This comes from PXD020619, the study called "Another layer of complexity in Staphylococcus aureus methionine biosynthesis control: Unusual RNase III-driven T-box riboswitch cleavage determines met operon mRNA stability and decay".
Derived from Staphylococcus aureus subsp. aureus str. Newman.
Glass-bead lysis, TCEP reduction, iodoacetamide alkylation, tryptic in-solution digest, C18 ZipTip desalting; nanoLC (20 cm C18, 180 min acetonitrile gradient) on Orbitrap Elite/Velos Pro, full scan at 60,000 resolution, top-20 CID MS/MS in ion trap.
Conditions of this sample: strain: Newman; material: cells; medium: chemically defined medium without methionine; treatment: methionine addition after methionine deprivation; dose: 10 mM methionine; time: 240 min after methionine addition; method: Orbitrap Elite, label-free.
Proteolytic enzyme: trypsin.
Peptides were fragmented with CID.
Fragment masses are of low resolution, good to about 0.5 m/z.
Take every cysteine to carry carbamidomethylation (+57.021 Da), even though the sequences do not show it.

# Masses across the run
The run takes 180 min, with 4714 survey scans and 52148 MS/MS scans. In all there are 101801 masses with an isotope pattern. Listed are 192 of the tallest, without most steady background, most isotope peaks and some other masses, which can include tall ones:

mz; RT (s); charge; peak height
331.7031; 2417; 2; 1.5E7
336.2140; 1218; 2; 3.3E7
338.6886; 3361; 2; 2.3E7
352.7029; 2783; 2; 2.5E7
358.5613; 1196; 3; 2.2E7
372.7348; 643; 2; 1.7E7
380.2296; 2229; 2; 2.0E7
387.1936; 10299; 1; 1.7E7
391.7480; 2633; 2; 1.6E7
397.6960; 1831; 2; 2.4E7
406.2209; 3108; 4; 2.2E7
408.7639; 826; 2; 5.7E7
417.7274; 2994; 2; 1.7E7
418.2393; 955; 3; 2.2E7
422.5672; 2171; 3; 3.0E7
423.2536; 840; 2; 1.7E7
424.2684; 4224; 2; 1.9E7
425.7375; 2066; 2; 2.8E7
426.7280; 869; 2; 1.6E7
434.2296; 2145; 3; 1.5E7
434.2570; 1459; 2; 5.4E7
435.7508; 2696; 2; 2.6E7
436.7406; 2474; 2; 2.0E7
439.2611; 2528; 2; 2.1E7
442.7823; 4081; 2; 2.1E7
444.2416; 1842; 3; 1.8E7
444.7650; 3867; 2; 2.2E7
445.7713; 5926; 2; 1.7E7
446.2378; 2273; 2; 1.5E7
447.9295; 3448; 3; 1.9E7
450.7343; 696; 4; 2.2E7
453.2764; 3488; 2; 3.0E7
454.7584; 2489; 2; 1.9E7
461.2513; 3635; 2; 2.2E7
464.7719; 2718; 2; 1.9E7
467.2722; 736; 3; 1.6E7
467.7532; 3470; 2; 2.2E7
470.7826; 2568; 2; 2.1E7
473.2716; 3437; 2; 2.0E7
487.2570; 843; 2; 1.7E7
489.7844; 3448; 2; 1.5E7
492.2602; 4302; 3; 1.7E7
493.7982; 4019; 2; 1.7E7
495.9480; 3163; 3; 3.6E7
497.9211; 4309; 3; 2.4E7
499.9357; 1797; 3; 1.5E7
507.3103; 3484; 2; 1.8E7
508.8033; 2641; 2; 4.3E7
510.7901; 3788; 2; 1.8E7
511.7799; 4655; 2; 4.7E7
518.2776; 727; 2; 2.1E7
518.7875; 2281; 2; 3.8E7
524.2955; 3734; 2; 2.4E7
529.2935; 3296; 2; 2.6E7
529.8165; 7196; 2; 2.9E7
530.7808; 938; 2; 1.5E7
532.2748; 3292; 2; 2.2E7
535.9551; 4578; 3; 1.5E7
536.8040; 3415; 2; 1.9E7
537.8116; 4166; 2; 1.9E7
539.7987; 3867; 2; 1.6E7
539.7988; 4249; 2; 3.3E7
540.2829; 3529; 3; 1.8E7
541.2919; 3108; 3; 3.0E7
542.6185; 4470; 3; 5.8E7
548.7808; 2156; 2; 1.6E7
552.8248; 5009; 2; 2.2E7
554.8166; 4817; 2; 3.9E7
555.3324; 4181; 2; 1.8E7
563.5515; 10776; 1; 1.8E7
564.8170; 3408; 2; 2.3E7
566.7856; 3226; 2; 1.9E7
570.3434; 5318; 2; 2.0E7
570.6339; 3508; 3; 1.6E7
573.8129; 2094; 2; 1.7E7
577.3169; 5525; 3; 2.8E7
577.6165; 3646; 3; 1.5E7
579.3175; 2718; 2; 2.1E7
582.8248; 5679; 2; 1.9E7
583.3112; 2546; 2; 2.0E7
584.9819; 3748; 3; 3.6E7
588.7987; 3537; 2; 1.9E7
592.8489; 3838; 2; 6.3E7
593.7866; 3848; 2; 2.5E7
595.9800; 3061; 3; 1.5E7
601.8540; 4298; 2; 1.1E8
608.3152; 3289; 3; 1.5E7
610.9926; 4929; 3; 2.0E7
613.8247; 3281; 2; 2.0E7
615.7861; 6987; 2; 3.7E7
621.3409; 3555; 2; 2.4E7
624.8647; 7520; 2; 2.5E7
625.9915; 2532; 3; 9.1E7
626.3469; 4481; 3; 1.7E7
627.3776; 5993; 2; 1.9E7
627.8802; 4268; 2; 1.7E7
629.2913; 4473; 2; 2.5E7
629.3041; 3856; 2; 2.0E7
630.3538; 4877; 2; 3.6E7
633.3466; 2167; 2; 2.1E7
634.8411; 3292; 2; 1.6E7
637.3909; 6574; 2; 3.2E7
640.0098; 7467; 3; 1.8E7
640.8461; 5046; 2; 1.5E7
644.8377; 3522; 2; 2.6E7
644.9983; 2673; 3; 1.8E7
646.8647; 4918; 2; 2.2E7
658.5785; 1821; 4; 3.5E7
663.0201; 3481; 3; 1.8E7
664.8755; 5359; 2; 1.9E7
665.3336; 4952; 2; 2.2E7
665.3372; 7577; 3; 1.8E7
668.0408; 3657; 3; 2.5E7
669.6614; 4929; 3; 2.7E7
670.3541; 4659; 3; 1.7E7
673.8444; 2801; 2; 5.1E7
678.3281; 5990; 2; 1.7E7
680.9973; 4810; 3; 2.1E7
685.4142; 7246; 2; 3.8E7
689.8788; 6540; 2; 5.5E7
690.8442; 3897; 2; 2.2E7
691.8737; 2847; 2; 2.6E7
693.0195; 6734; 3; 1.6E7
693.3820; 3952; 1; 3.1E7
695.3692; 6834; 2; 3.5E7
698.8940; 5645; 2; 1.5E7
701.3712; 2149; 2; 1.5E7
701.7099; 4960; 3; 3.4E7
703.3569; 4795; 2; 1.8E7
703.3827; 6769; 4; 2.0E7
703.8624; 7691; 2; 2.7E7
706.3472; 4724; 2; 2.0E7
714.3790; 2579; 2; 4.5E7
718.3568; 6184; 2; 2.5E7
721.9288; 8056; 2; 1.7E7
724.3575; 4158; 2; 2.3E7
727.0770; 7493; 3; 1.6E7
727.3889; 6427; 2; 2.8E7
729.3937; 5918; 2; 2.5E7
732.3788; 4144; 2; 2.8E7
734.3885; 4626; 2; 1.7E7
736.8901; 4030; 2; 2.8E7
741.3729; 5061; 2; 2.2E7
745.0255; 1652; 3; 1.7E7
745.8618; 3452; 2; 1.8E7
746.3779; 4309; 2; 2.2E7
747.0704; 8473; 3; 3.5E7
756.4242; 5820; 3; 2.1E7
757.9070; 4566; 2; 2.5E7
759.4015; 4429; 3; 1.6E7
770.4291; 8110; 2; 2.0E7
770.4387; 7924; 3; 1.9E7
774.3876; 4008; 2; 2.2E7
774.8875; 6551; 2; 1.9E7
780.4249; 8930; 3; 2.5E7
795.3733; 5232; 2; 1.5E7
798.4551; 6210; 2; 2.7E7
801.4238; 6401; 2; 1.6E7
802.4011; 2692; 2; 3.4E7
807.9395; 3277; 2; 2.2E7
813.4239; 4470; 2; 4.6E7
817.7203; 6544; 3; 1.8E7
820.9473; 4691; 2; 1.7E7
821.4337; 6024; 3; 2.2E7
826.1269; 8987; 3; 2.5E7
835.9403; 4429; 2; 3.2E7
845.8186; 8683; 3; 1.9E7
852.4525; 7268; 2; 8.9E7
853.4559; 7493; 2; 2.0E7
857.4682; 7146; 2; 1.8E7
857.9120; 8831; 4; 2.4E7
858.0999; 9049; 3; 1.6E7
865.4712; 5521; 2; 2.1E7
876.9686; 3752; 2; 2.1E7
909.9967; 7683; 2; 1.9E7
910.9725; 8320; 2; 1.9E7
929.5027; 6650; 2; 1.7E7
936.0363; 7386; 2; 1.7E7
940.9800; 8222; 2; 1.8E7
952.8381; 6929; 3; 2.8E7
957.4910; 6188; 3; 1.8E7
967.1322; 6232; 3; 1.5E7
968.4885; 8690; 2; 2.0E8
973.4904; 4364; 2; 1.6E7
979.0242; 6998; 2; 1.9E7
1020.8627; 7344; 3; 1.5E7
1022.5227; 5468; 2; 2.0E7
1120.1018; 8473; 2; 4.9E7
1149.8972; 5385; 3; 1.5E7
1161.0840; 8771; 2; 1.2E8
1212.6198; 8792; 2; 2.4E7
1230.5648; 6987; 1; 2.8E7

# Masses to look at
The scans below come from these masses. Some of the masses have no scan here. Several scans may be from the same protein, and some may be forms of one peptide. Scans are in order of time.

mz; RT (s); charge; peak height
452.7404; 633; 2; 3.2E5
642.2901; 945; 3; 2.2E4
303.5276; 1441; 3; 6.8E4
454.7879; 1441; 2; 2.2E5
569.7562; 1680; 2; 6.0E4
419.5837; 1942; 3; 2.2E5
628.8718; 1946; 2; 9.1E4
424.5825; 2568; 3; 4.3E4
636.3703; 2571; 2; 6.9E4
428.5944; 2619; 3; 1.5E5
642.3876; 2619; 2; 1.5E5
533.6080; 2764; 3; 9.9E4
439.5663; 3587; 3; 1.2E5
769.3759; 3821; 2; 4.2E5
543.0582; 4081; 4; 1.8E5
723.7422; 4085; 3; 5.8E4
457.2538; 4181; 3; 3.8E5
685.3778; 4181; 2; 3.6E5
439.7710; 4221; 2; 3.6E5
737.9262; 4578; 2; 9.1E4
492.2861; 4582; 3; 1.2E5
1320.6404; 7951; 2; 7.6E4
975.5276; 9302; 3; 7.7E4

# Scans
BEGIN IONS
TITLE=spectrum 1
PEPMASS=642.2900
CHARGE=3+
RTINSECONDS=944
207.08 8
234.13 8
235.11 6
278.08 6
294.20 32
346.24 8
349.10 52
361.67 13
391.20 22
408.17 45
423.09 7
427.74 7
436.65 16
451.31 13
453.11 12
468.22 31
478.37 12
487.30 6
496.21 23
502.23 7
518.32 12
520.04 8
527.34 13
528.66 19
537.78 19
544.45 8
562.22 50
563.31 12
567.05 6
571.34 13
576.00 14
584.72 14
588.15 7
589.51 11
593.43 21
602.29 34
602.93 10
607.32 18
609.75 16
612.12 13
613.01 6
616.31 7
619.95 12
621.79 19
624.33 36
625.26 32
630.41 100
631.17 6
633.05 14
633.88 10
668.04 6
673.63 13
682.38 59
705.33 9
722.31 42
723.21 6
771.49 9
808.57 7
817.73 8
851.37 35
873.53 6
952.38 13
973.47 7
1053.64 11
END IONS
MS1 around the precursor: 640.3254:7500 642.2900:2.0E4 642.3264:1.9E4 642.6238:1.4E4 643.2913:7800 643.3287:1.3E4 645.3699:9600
Assignments:
- y5, 562.22
- y6, 722.31
- y6^2+, 361.67
- y7, 851.37
- y8, 952.38
- y9^2+, 527.34
- y14^2+, 817.73
- b6, 771.49
- b7^2+, 436.65
- b8, 973.47
- b8^2+, 487.30
- b9^2+, 537.78
- b10^2+, 602.29
- b11^2+, 682.38
- y3-H2O, 346.24
- y6-NH3, 705.33
- y9-H2O^2+, 518.32
- y14-H2O^2+, 808.57
- b8-H2O^2+, 478.37
- b10-H2O^2+, 593.43
- y5 isotope, 563.31
- y6 isotope, 723.21
First choice: YKHDNLTTTECPTCGK
Match confidence: 0.99
Not ruled out: n/a
Protein: DNA topoisomerase 3 (topB, Q99S17)

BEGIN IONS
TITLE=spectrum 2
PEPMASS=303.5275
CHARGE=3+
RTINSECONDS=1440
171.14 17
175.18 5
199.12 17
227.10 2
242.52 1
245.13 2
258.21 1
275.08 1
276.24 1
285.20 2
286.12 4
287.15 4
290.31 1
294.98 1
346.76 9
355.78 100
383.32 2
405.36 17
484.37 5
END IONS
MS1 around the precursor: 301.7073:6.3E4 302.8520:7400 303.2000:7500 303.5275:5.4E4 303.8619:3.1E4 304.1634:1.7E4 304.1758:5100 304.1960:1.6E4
Assignments:
- y1, 175.18
- y4, 484.37
- y6^2+, 355.78
- y7^2+, 405.36
- b2, 199.12
- y6-H2O^2+, 346.76
- a2, 171.14
First choice: VVLLTAHR
Match confidence: 0.99
Not ruled out: n/a
Protein: UDP-N-acetylglucosamine 2-epimerase (non-hydrolyzing) (capP, A0A0H3KDG3)

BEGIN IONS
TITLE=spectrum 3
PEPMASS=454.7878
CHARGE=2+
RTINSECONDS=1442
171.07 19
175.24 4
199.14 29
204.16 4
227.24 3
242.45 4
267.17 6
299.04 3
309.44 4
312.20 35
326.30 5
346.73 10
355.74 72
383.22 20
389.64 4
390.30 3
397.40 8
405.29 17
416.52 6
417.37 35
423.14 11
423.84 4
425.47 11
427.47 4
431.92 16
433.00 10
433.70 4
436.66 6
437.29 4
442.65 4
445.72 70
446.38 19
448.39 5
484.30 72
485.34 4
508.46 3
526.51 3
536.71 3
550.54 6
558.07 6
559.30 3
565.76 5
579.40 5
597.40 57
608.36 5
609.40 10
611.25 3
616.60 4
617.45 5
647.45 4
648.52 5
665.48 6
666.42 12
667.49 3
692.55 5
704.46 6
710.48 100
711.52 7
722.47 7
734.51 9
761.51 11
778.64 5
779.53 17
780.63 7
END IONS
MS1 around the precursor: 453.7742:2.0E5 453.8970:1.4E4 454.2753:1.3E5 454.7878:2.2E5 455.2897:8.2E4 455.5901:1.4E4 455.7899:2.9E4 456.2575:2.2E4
The same neutral mass as scan 2, at another charge and at about the same time. Shared peaks include that scan's b2, y1, y4, y6^2+ and y7^2+.
Assignments:
- y1, 175.24
- y2, 312.20
- y3, 383.22
- y4, 484.30
- y5, 597.40
- y6, 710.48
- y6^2+, 355.74
- y7^2+, 405.29
- b2, 199.14
- b4, 425.47
- b5, 526.51
- b7, 734.51
- y6-H2O, 692.55
- y6-H2O^2+, 346.73
- b5-H2O, 508.46
- a2, 171.07
- prec-H2O^2+, 445.72
- y4 isotope, 485.34
- y6 isotope, 711.52
First choice: VVLLTAHR
Match confidence: 0.99
Not ruled out: n/a
Protein: UDP-N-acetylglucosamine 2-epimerase (non-hydrolyzing) (capP, A0A0H3KDG3)

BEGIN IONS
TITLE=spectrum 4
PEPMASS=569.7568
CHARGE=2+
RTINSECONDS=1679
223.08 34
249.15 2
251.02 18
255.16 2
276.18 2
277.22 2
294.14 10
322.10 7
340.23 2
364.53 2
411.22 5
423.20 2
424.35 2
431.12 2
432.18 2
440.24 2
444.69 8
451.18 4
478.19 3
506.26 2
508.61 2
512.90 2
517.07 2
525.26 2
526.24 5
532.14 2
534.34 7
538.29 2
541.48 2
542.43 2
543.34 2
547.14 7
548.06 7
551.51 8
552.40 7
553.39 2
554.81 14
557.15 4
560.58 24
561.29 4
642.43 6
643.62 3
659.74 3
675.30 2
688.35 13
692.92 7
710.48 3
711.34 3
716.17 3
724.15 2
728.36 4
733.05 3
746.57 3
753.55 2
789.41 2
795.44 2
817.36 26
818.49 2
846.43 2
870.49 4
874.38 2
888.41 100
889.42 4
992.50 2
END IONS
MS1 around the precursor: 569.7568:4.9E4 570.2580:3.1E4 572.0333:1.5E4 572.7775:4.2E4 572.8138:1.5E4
Assignments:
- y3, 411.22
- y5, 688.35
- y6, 817.36
- y7, 888.41
- y7^2+, 444.69
- y8^2+, 526.24
- b2, 251.02
- b3, 322.10
- b4, 451.18
- b6, 728.36
- b8, 992.50
- y7-H2O, 870.49
- b5-H2O, 547.14
- b6-NH3, 711.34
- a2, 223.08
- a3, 294.14
- prec-H2O^2+, 560.58
- y6 isotope, 818.49
- y7 isotope, 889.42
First choice: SYAENYYTK
Match confidence: 0.99
Not ruled out: n/a
Protein: Teichoic acid D-alanine hydrolase (fmtA, O50608)

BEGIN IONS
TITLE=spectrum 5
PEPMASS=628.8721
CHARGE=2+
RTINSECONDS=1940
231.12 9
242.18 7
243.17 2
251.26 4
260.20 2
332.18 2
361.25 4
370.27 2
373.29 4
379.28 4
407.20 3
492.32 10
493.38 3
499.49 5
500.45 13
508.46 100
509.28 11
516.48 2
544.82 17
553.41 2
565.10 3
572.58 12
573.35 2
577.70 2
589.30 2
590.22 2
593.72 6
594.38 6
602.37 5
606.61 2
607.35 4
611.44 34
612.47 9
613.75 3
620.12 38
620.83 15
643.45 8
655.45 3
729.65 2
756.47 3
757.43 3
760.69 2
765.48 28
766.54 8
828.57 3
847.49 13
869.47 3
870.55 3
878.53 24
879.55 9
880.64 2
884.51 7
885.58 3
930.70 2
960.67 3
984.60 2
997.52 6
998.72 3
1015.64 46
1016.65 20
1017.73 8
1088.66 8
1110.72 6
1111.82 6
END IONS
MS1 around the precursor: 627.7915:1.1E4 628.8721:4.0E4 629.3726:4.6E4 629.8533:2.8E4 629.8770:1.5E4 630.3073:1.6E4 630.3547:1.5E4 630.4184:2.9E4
Assignments:
- y2, 260.20
- y3, 373.29
- y5, 602.37
- y6, 765.48
- y7, 878.53
- y8, 1015.64
- y8^2+, 508.46
- y9^2+, 572.58
- b3, 379.28
- b4, 492.32
- b5, 655.45
- b7, 884.51
- b9, 1110.72
- b3-H2O, 361.25
- prec-H2O^2+, 620.12
- prec-NH3^2+, 620.83
- b4 isotope, 493.38
- y6 isotope, 766.54
- y7 isotope, 879.55
- b7 isotope, 885.58
- y8 isotope, 1016.65
First choice: IKHIYNDILK
Match confidence: 0.99
Not ruled out: n/a
Protein: Teichoic acid D-alanine hydrolase (fmtA, O50608)

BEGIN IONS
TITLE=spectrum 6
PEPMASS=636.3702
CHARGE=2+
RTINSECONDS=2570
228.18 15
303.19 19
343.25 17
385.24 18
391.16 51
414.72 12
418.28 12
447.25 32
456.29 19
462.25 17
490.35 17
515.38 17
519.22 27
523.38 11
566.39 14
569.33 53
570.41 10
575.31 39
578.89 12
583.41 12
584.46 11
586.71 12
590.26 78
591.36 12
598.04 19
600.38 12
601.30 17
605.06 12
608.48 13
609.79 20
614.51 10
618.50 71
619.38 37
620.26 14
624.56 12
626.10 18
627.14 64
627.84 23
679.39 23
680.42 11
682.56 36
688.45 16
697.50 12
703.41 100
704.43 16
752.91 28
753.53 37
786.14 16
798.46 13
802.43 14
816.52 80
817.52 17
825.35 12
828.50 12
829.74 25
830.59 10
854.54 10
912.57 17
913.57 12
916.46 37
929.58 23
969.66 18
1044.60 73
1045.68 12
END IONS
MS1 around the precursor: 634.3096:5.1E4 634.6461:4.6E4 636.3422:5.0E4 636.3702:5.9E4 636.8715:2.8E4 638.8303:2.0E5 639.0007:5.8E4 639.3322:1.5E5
Assignments:
- y3, 303.19
- y4, 418.28
- y5, 519.22
- y6, 590.26
- y7, 703.41
- y8, 816.52
- y9, 929.58
- y10, 1044.60
- b2, 228.18
- b3, 343.25
- b4, 456.29
- b5, 569.33
- b6, 682.56
- b7, 753.53
- b8, 854.54
- b9, 969.66
- y8-H2O, 798.46
- y9-NH3, 912.57
- prec-H2O^2+, 627.14
- b5 isotope, 570.41
- y6 isotope, 591.36
- y7 isotope, 704.43
- y8 isotope, 817.52
- y9-NH3 isotope, 913.57
- y10 isotope, 1045.68
First choice: VKDIIIATDAGR
Match confidence: 0.99
Not ruled out: n/a
Protein: DNA topoisomerase 3 (topB, Q99S17)

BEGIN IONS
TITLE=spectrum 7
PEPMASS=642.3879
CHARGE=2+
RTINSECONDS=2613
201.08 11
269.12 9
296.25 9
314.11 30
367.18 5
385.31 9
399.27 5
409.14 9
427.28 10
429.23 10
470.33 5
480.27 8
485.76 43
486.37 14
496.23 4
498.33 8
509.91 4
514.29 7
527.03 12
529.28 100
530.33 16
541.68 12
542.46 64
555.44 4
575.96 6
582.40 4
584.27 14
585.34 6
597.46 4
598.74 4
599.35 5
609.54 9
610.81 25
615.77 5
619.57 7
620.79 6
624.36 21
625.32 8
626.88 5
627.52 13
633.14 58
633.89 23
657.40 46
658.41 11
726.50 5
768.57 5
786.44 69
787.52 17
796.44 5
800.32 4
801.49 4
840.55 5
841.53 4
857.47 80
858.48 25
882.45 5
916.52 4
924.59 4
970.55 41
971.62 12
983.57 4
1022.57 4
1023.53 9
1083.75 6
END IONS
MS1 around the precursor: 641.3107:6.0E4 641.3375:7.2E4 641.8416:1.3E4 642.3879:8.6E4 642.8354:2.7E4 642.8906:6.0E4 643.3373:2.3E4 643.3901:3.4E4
Assignments:
- y5, 529.28
- y6, 657.40
- y7, 786.44
- y8, 857.47
- y8^2+, 429.23
- y9, 970.55
- y9^2+, 485.76
- y10, 1083.75
- y10^2+, 542.46
- b2, 201.08
- b3, 314.11
- b4, 427.28
- b5, 498.33
- y7-H2O, 768.57
- b3-H2O, 296.25
- b4-H2O, 409.14
- b5-H2O, 480.27
- a4, 399.27
- a5, 470.33
- prec-H2O^2+, 633.14
- y5 isotope, 530.33
- y6 isotope, 658.41
- y7 isotope, 787.52
- y8 isotope, 858.48
- y9 isotope, 971.62
First choice: SLILAEKPSVAR
Match confidence: 0.99
Not ruled out: n/a
Protein: DNA topoisomerase 3 (topB, Q99S17)

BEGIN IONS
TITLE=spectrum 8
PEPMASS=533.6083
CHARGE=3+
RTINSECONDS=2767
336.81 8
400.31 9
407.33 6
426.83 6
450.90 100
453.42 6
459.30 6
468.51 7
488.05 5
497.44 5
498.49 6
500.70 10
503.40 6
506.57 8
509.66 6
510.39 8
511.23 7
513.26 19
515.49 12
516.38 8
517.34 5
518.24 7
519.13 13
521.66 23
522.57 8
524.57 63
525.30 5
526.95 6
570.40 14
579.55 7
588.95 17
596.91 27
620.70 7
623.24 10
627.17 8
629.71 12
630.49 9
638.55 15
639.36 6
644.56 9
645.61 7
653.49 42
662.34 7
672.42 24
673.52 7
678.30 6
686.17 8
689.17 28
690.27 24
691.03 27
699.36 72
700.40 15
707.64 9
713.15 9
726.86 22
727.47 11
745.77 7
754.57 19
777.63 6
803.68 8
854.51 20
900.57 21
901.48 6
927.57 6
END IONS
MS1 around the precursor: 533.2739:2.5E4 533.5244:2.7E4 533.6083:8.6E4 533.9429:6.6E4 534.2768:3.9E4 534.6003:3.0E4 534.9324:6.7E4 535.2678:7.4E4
Assignments:
- y3, 407.33
- y5, 672.42
- y7, 900.57
- y7^2+, 450.90
- y8^2+, 515.49
- b3, 400.31
- b4, 513.26
- b5, 570.40
- b6, 699.36
- b8, 927.57
- b10^2+, 596.91
- b11^2+, 653.49
- b12^2+, 726.86
- b11-H2O^2+, 644.56
- y5 isotope, 673.52
- b6 isotope, 700.40
- y7 isotope, 901.48
First choice: RENIGEPMHQIFK
Match confidence: 0.99
Not ruled out: n/a
Protein: UDP-N-acetylglucosamine 2-epimerase (non-hydrolyzing) (capP, A0A0H3KDG3)

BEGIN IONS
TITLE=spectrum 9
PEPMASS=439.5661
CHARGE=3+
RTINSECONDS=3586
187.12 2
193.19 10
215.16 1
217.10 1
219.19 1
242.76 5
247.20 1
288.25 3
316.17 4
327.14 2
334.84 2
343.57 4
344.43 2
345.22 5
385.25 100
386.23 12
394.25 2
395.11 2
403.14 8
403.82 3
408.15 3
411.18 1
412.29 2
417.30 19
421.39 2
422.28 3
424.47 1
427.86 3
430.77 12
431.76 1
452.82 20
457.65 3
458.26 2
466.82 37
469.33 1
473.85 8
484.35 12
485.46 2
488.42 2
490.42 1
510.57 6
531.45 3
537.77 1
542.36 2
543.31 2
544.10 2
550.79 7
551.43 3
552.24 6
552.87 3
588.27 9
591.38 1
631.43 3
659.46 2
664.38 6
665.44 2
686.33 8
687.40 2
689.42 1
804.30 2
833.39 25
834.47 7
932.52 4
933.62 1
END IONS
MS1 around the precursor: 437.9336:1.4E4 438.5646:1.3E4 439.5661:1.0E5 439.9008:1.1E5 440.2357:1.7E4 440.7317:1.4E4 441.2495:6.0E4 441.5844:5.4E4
Assignments:
- y2, 288.25
- y3, 385.25
- y3^2+, 193.19
- y4, 484.35
- y4^2+, 242.76
- y5, 631.43
- y5^2+, 316.17
- y9^2+, 550.79
- b3, 345.22
- b6, 686.33
- b7, 833.39
- b7^2+, 417.30
- b8, 932.52
- b8^2+, 466.82
- b3-H2O, 327.14
- y3 isotope, 386.23
- y4 isotope, 485.46
- b6 isotope, 687.40
- b7 isotope, 834.47
- b8 isotope, 933.62
First choice: TDKPDEFVPLR
Match confidence: 0.99
Not ruled out: n/a
Protein: UDP-N-acetylglucosamine 2-epimerase (non-hydrolyzing) (capP, A0A0H3KDG3)

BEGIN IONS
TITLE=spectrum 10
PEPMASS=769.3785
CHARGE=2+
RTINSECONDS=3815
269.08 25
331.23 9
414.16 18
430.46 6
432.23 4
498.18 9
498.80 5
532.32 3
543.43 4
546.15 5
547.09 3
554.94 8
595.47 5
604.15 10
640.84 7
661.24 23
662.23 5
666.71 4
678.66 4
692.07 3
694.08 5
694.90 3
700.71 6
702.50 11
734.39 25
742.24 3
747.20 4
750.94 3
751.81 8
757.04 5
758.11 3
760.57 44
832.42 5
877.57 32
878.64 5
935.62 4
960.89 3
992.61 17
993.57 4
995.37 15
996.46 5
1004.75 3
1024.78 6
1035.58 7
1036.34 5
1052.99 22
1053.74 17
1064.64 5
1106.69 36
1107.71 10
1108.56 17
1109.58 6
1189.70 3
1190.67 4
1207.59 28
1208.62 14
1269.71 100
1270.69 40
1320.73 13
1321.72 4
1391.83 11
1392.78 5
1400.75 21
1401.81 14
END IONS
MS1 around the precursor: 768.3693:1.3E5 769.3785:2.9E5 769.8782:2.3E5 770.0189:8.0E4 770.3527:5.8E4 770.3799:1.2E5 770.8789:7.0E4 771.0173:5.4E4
Assignments:
- y3, 331.23
- y4, 430.46
- y5, 543.43
- y8, 877.57
- y9, 992.61
- y10, 1106.69
- y11, 1269.71
- y12, 1400.75
- b2, 269.08
- b3, 432.23
- b4, 546.15
- b5, 661.24
- b7, 832.42
- b8, 995.37
- b8^2+, 498.18
- b9, 1108.56
- b9^2+, 554.94
- b10, 1207.59
- b11, 1320.73
- b12, 1391.83
- b3-H2O, 414.16
- b10-H2O, 1189.70
- b10-NH3, 1190.67
- prec-H2O^2+, 760.57
- b5 isotope, 662.23
- y8 isotope, 878.64
- y9 isotope, 993.57
- b8 isotope, 996.46
- y10 isotope, 1107.71
- b9 isotope, 1109.58
- b10 isotope, 1208.62
- y11 isotope, 1270.69
- b11 isotope, 1321.72
- b12 isotope, 1392.78
- y12 isotope, 1401.81
First choice: HMYNDGNYLVLAK
Match confidence: 0.99
Not ruled out: n/a
Protein: Teichoic acid D-alanine hydrolase (fmtA, O50608)

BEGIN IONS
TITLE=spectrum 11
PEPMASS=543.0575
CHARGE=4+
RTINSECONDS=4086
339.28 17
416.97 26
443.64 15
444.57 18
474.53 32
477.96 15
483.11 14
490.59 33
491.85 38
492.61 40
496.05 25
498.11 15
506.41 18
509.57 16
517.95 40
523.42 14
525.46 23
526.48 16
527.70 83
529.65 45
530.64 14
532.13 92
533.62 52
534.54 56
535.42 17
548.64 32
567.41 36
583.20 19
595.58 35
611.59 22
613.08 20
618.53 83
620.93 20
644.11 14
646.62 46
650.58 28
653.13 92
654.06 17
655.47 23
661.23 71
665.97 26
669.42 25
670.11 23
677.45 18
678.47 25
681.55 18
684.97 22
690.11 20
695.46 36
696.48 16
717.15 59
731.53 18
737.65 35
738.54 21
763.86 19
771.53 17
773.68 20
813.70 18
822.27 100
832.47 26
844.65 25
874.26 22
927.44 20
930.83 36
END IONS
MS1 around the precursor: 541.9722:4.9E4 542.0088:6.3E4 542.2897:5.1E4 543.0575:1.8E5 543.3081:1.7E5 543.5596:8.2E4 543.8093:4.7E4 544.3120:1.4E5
Assignments:
- y5, 567.41
- y6, 695.46
- y7, 832.47
- y7^2+, 416.97
- y10^2+, 595.58
- y11^2+, 653.13
- y12^2+, 717.15
- y13^2+, 773.68
- y14^2+, 822.27
- y14^3+, 548.64
- y16^3+, 618.53
- b11^2+, 613.08
- b13^3+, 492.61
- b16^2+, 874.26
- b17^2+, 930.83
- y6-H2O, 677.45
- y6-NH3, 678.47
- y6 isotope, 696.48
First choice: TSKPIPLKDLMLHQSGLYK
Match confidence: 0.99
Not ruled out: n/a
Protein: Teichoic acid D-alanine hydrolase (fmtA, O50608)

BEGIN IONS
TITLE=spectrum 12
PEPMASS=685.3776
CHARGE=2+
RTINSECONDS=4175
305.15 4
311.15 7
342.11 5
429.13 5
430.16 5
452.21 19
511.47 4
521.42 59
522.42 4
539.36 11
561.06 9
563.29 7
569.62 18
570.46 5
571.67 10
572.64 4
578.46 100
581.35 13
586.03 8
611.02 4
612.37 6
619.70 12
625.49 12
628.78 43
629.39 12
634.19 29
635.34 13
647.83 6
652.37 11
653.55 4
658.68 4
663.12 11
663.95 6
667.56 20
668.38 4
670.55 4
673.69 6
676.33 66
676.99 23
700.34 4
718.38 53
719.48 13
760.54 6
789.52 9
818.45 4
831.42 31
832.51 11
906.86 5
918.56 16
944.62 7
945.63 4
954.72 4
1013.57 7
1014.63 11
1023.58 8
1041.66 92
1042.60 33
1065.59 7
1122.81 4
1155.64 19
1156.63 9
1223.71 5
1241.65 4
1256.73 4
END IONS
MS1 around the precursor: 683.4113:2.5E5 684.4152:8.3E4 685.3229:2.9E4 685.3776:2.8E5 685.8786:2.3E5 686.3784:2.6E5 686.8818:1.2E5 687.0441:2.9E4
Assignments:
- y3, 305.15
- y4, 452.21
- y5, 581.35
- y6, 718.38
- y7, 831.42
- y8, 944.62
- y9, 1041.66
- y10, 1155.64
- y10^2+, 578.46
- y11, 1256.73
- y11^2+, 628.78
- b5, 539.36
- b6, 652.37
- b7, 789.52
- b8, 918.56
- b9, 1065.59
- b11, 1223.71
- y5-H2O, 563.29
- y6-H2O, 700.34
- y9-H2O, 1023.58
- b3-H2O, 311.15
- a5, 511.47
- y9^2+ or b5-H2O, 521.42
- prec-H2O^2+, 676.33
- b6 isotope, 653.55
- y6 isotope, 719.48
- y7 isotope, 832.51
- y8 isotope, 945.63
- y9 isotope, 1042.60
- y10 isotope, 1156.63
First choice: ITNPLLHEFGTK
Match confidence: 0.99
Not ruled out: n/a
Protein: Teichoic acid D-alanine hydrolase (fmtA, O50608)

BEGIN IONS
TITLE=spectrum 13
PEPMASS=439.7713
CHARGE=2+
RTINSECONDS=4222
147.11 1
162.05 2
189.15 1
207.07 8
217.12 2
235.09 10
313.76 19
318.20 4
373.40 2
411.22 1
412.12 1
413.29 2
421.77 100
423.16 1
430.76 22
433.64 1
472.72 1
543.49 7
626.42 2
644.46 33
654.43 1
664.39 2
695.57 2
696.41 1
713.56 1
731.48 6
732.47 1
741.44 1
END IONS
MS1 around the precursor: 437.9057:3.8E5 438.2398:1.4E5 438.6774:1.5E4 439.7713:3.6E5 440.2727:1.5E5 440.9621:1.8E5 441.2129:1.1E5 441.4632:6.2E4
Assignments:
- y1, 147.11
- y5, 543.49
- y6, 644.46
- y7, 731.48
- b2, 235.09
- y6-H2O, 626.42
- y6-H2O^2+, 313.76
- b3-H2O, 318.20
- a2, 207.07
- prec-H2O^2+, 430.76
First choice: FSTGLLLK
Match confidence: 0.99
Not ruled out: n/a
Protein: Teichoic acid D-alanine hydrolase (fmtA, O50608)

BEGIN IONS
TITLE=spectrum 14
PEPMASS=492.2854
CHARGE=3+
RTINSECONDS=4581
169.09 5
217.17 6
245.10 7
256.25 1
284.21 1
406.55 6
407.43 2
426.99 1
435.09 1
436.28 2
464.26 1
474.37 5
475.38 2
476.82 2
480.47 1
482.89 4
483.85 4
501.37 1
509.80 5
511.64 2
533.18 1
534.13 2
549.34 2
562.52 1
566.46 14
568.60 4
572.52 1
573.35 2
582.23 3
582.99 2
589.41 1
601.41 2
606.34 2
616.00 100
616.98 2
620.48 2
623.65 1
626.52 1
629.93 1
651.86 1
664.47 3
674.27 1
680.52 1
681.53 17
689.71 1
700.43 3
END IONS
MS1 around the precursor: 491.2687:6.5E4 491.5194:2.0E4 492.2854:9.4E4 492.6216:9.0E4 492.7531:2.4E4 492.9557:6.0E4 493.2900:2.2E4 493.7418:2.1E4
Assignments:
- y8^2+, 436.28
- y9^2+, 509.80
- y10^2+, 566.46
- y11^2+, 616.00
- y12^2+, 681.53
- b2, 245.10
- a2, 217.17
First choice: IMVIFGTRPEAIK
Match confidence: 0.99
Not ruled out: n/a
Protein: UDP-N-acetylglucosamine 2-epimerase (non-hydrolyzing) (capP, A0A0H3KDG3)

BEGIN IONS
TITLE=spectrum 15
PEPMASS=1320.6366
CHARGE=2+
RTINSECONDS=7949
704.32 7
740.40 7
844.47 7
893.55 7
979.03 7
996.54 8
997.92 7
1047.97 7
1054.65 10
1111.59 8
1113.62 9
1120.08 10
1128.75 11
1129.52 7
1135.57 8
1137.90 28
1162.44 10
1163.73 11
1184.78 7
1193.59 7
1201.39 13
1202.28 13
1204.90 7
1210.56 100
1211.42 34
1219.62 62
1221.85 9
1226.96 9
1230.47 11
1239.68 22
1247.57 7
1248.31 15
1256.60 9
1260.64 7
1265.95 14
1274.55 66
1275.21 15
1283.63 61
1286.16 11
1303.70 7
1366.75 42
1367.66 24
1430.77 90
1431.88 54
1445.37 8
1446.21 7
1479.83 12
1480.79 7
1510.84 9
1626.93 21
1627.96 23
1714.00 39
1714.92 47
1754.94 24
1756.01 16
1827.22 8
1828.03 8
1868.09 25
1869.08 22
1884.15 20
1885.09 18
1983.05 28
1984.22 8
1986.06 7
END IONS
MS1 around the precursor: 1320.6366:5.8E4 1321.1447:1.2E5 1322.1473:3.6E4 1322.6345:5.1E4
Assignments:
- y10, 1113.62
- y11, 1210.56
- y12, 1366.75
- y13, 1479.83
- y14, 1626.93
- y15, 1714.00
- y17, 1884.15
- b12, 1274.55
- b13, 1430.77
- b16, 1754.94
- b17, 1868.09
- b18, 1983.05
- b20^2+, 1137.90
- b22^2+, 1247.57
- y11-NH3, 1193.59
- b7-NH3, 740.40
- b10-H2O, 996.54
- b12-H2O, 1256.60
- b14-NH3, 1510.84
- y11 isotope, 1211.42
- y12 isotope, 1367.66
- b13 isotope, 1431.88
- y13 isotope, 1480.79
- y14 isotope, 1627.96
- y15 isotope, 1714.92
- b16 isotope, 1756.01
- b17 isotope, 1869.08
- y17 isotope, 1885.09
- b18 isotope, 1984.22
First choice: GYAYNSTGLSFLRPNILDQYYGAG
Match confidence: 0.99
Not ruled out: n/a
Protein: Teichoic acid D-alanine hydrolase (fmtA, O50608)

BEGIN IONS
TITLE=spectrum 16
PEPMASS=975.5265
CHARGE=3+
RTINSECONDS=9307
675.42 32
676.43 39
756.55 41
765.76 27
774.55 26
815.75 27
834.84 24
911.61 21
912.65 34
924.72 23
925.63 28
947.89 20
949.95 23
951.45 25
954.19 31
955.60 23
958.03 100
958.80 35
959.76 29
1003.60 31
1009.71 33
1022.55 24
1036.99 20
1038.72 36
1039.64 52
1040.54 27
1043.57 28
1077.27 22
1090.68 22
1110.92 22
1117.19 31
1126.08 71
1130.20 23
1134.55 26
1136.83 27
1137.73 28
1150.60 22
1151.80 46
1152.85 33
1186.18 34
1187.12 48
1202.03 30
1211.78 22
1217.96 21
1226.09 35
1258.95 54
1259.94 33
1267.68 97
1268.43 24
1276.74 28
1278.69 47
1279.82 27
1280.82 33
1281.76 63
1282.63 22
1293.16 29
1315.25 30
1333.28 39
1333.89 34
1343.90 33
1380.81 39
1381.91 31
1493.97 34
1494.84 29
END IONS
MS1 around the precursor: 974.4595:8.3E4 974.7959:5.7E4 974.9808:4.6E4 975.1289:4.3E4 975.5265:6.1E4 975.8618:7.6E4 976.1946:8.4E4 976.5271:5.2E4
Assignments:
- y6, 675.42
- y10, 1150.60
- y11, 1278.69
- y23^2+, 1226.09
- b21^2+, 1126.08
- y7 or b15^2+, 774.55
- y11 isotope, 1279.82
First choice: IFITGNTVIDALSTTVQNDFVSTIINK
Match confidence: 0.90
Not ruled out: n/a
Protein: UDP-N-acetylglucosamine 2-epimerase (non-hydrolyzing) (capP, A0A0H3KDG3)

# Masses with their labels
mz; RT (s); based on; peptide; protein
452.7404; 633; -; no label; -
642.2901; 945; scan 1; YKHDNLTTTECPTCGK; topB
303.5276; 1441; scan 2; VVLLTAHR; capP
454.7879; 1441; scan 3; VVLLTAHR; capP
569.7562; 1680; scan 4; SYAENYYTK; fmtA
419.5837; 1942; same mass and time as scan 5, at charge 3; IKHIYNDILK; fmtA
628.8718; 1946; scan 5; IKHIYNDILK; fmtA
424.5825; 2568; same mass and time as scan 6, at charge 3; VKDIIIATDAGR; topB
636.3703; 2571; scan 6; VKDIIIATDAGR; topB
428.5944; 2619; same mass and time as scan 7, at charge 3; SLILAEKPSVAR; topB
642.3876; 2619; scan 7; SLILAEKPSVAR; topB
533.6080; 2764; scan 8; RENIGEPMHQIFK; capP
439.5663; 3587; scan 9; TDKPDEFVPLR; capP
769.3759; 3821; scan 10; HMYNDGNYLVLAK; fmtA
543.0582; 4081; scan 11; TSKPIPLKDLMLHQSGLYK; fmtA
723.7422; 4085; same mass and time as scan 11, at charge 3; TSKPIPLKDLMLHQSGLYK; fmtA
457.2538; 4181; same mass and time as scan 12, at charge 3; ITNPLLHEFGTK; fmtA
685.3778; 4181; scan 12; ITNPLLHEFGTK; fmtA
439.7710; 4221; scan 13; FSTGLLLK; fmtA
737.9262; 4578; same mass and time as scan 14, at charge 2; IMVIFGTRPEAIK; capP
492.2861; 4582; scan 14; IMVIFGTRPEAIK; capP
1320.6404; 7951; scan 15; GYAYNSTGLSFLRPNILDQYYGAG; fmtA
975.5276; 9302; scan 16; IFITGNTVIDALSTTVQNDFVSTIINK; capP

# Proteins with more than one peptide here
- Scans 1, 6 and 7: 3 peptides of DNA topoisomerase 3 (topB, Q99S17). These scans cover residues 3-14, 96-107 and 590-605 of its 711 residues.
- Scans 2, 3, 8, 9, 14 and 16: 5 peptides of UDP-N-acetylglucosamine 2-epimerase (non-hydrolyzing) (capP, A0A0H3KDG3). These scans cover residues 14-26, 177-203, 209-229 and 379-389 of its 391 residues.
- Scans 4, 5, 10, 11, 12, 13 and 15: 7 peptides of Teichoic acid D-alanine hydrolase (fmtA, O50608). These scans cover residues 131-138, 161-179, 209-221, 230-238, 263-286, 312-323 and 375-384 of its 397 residues.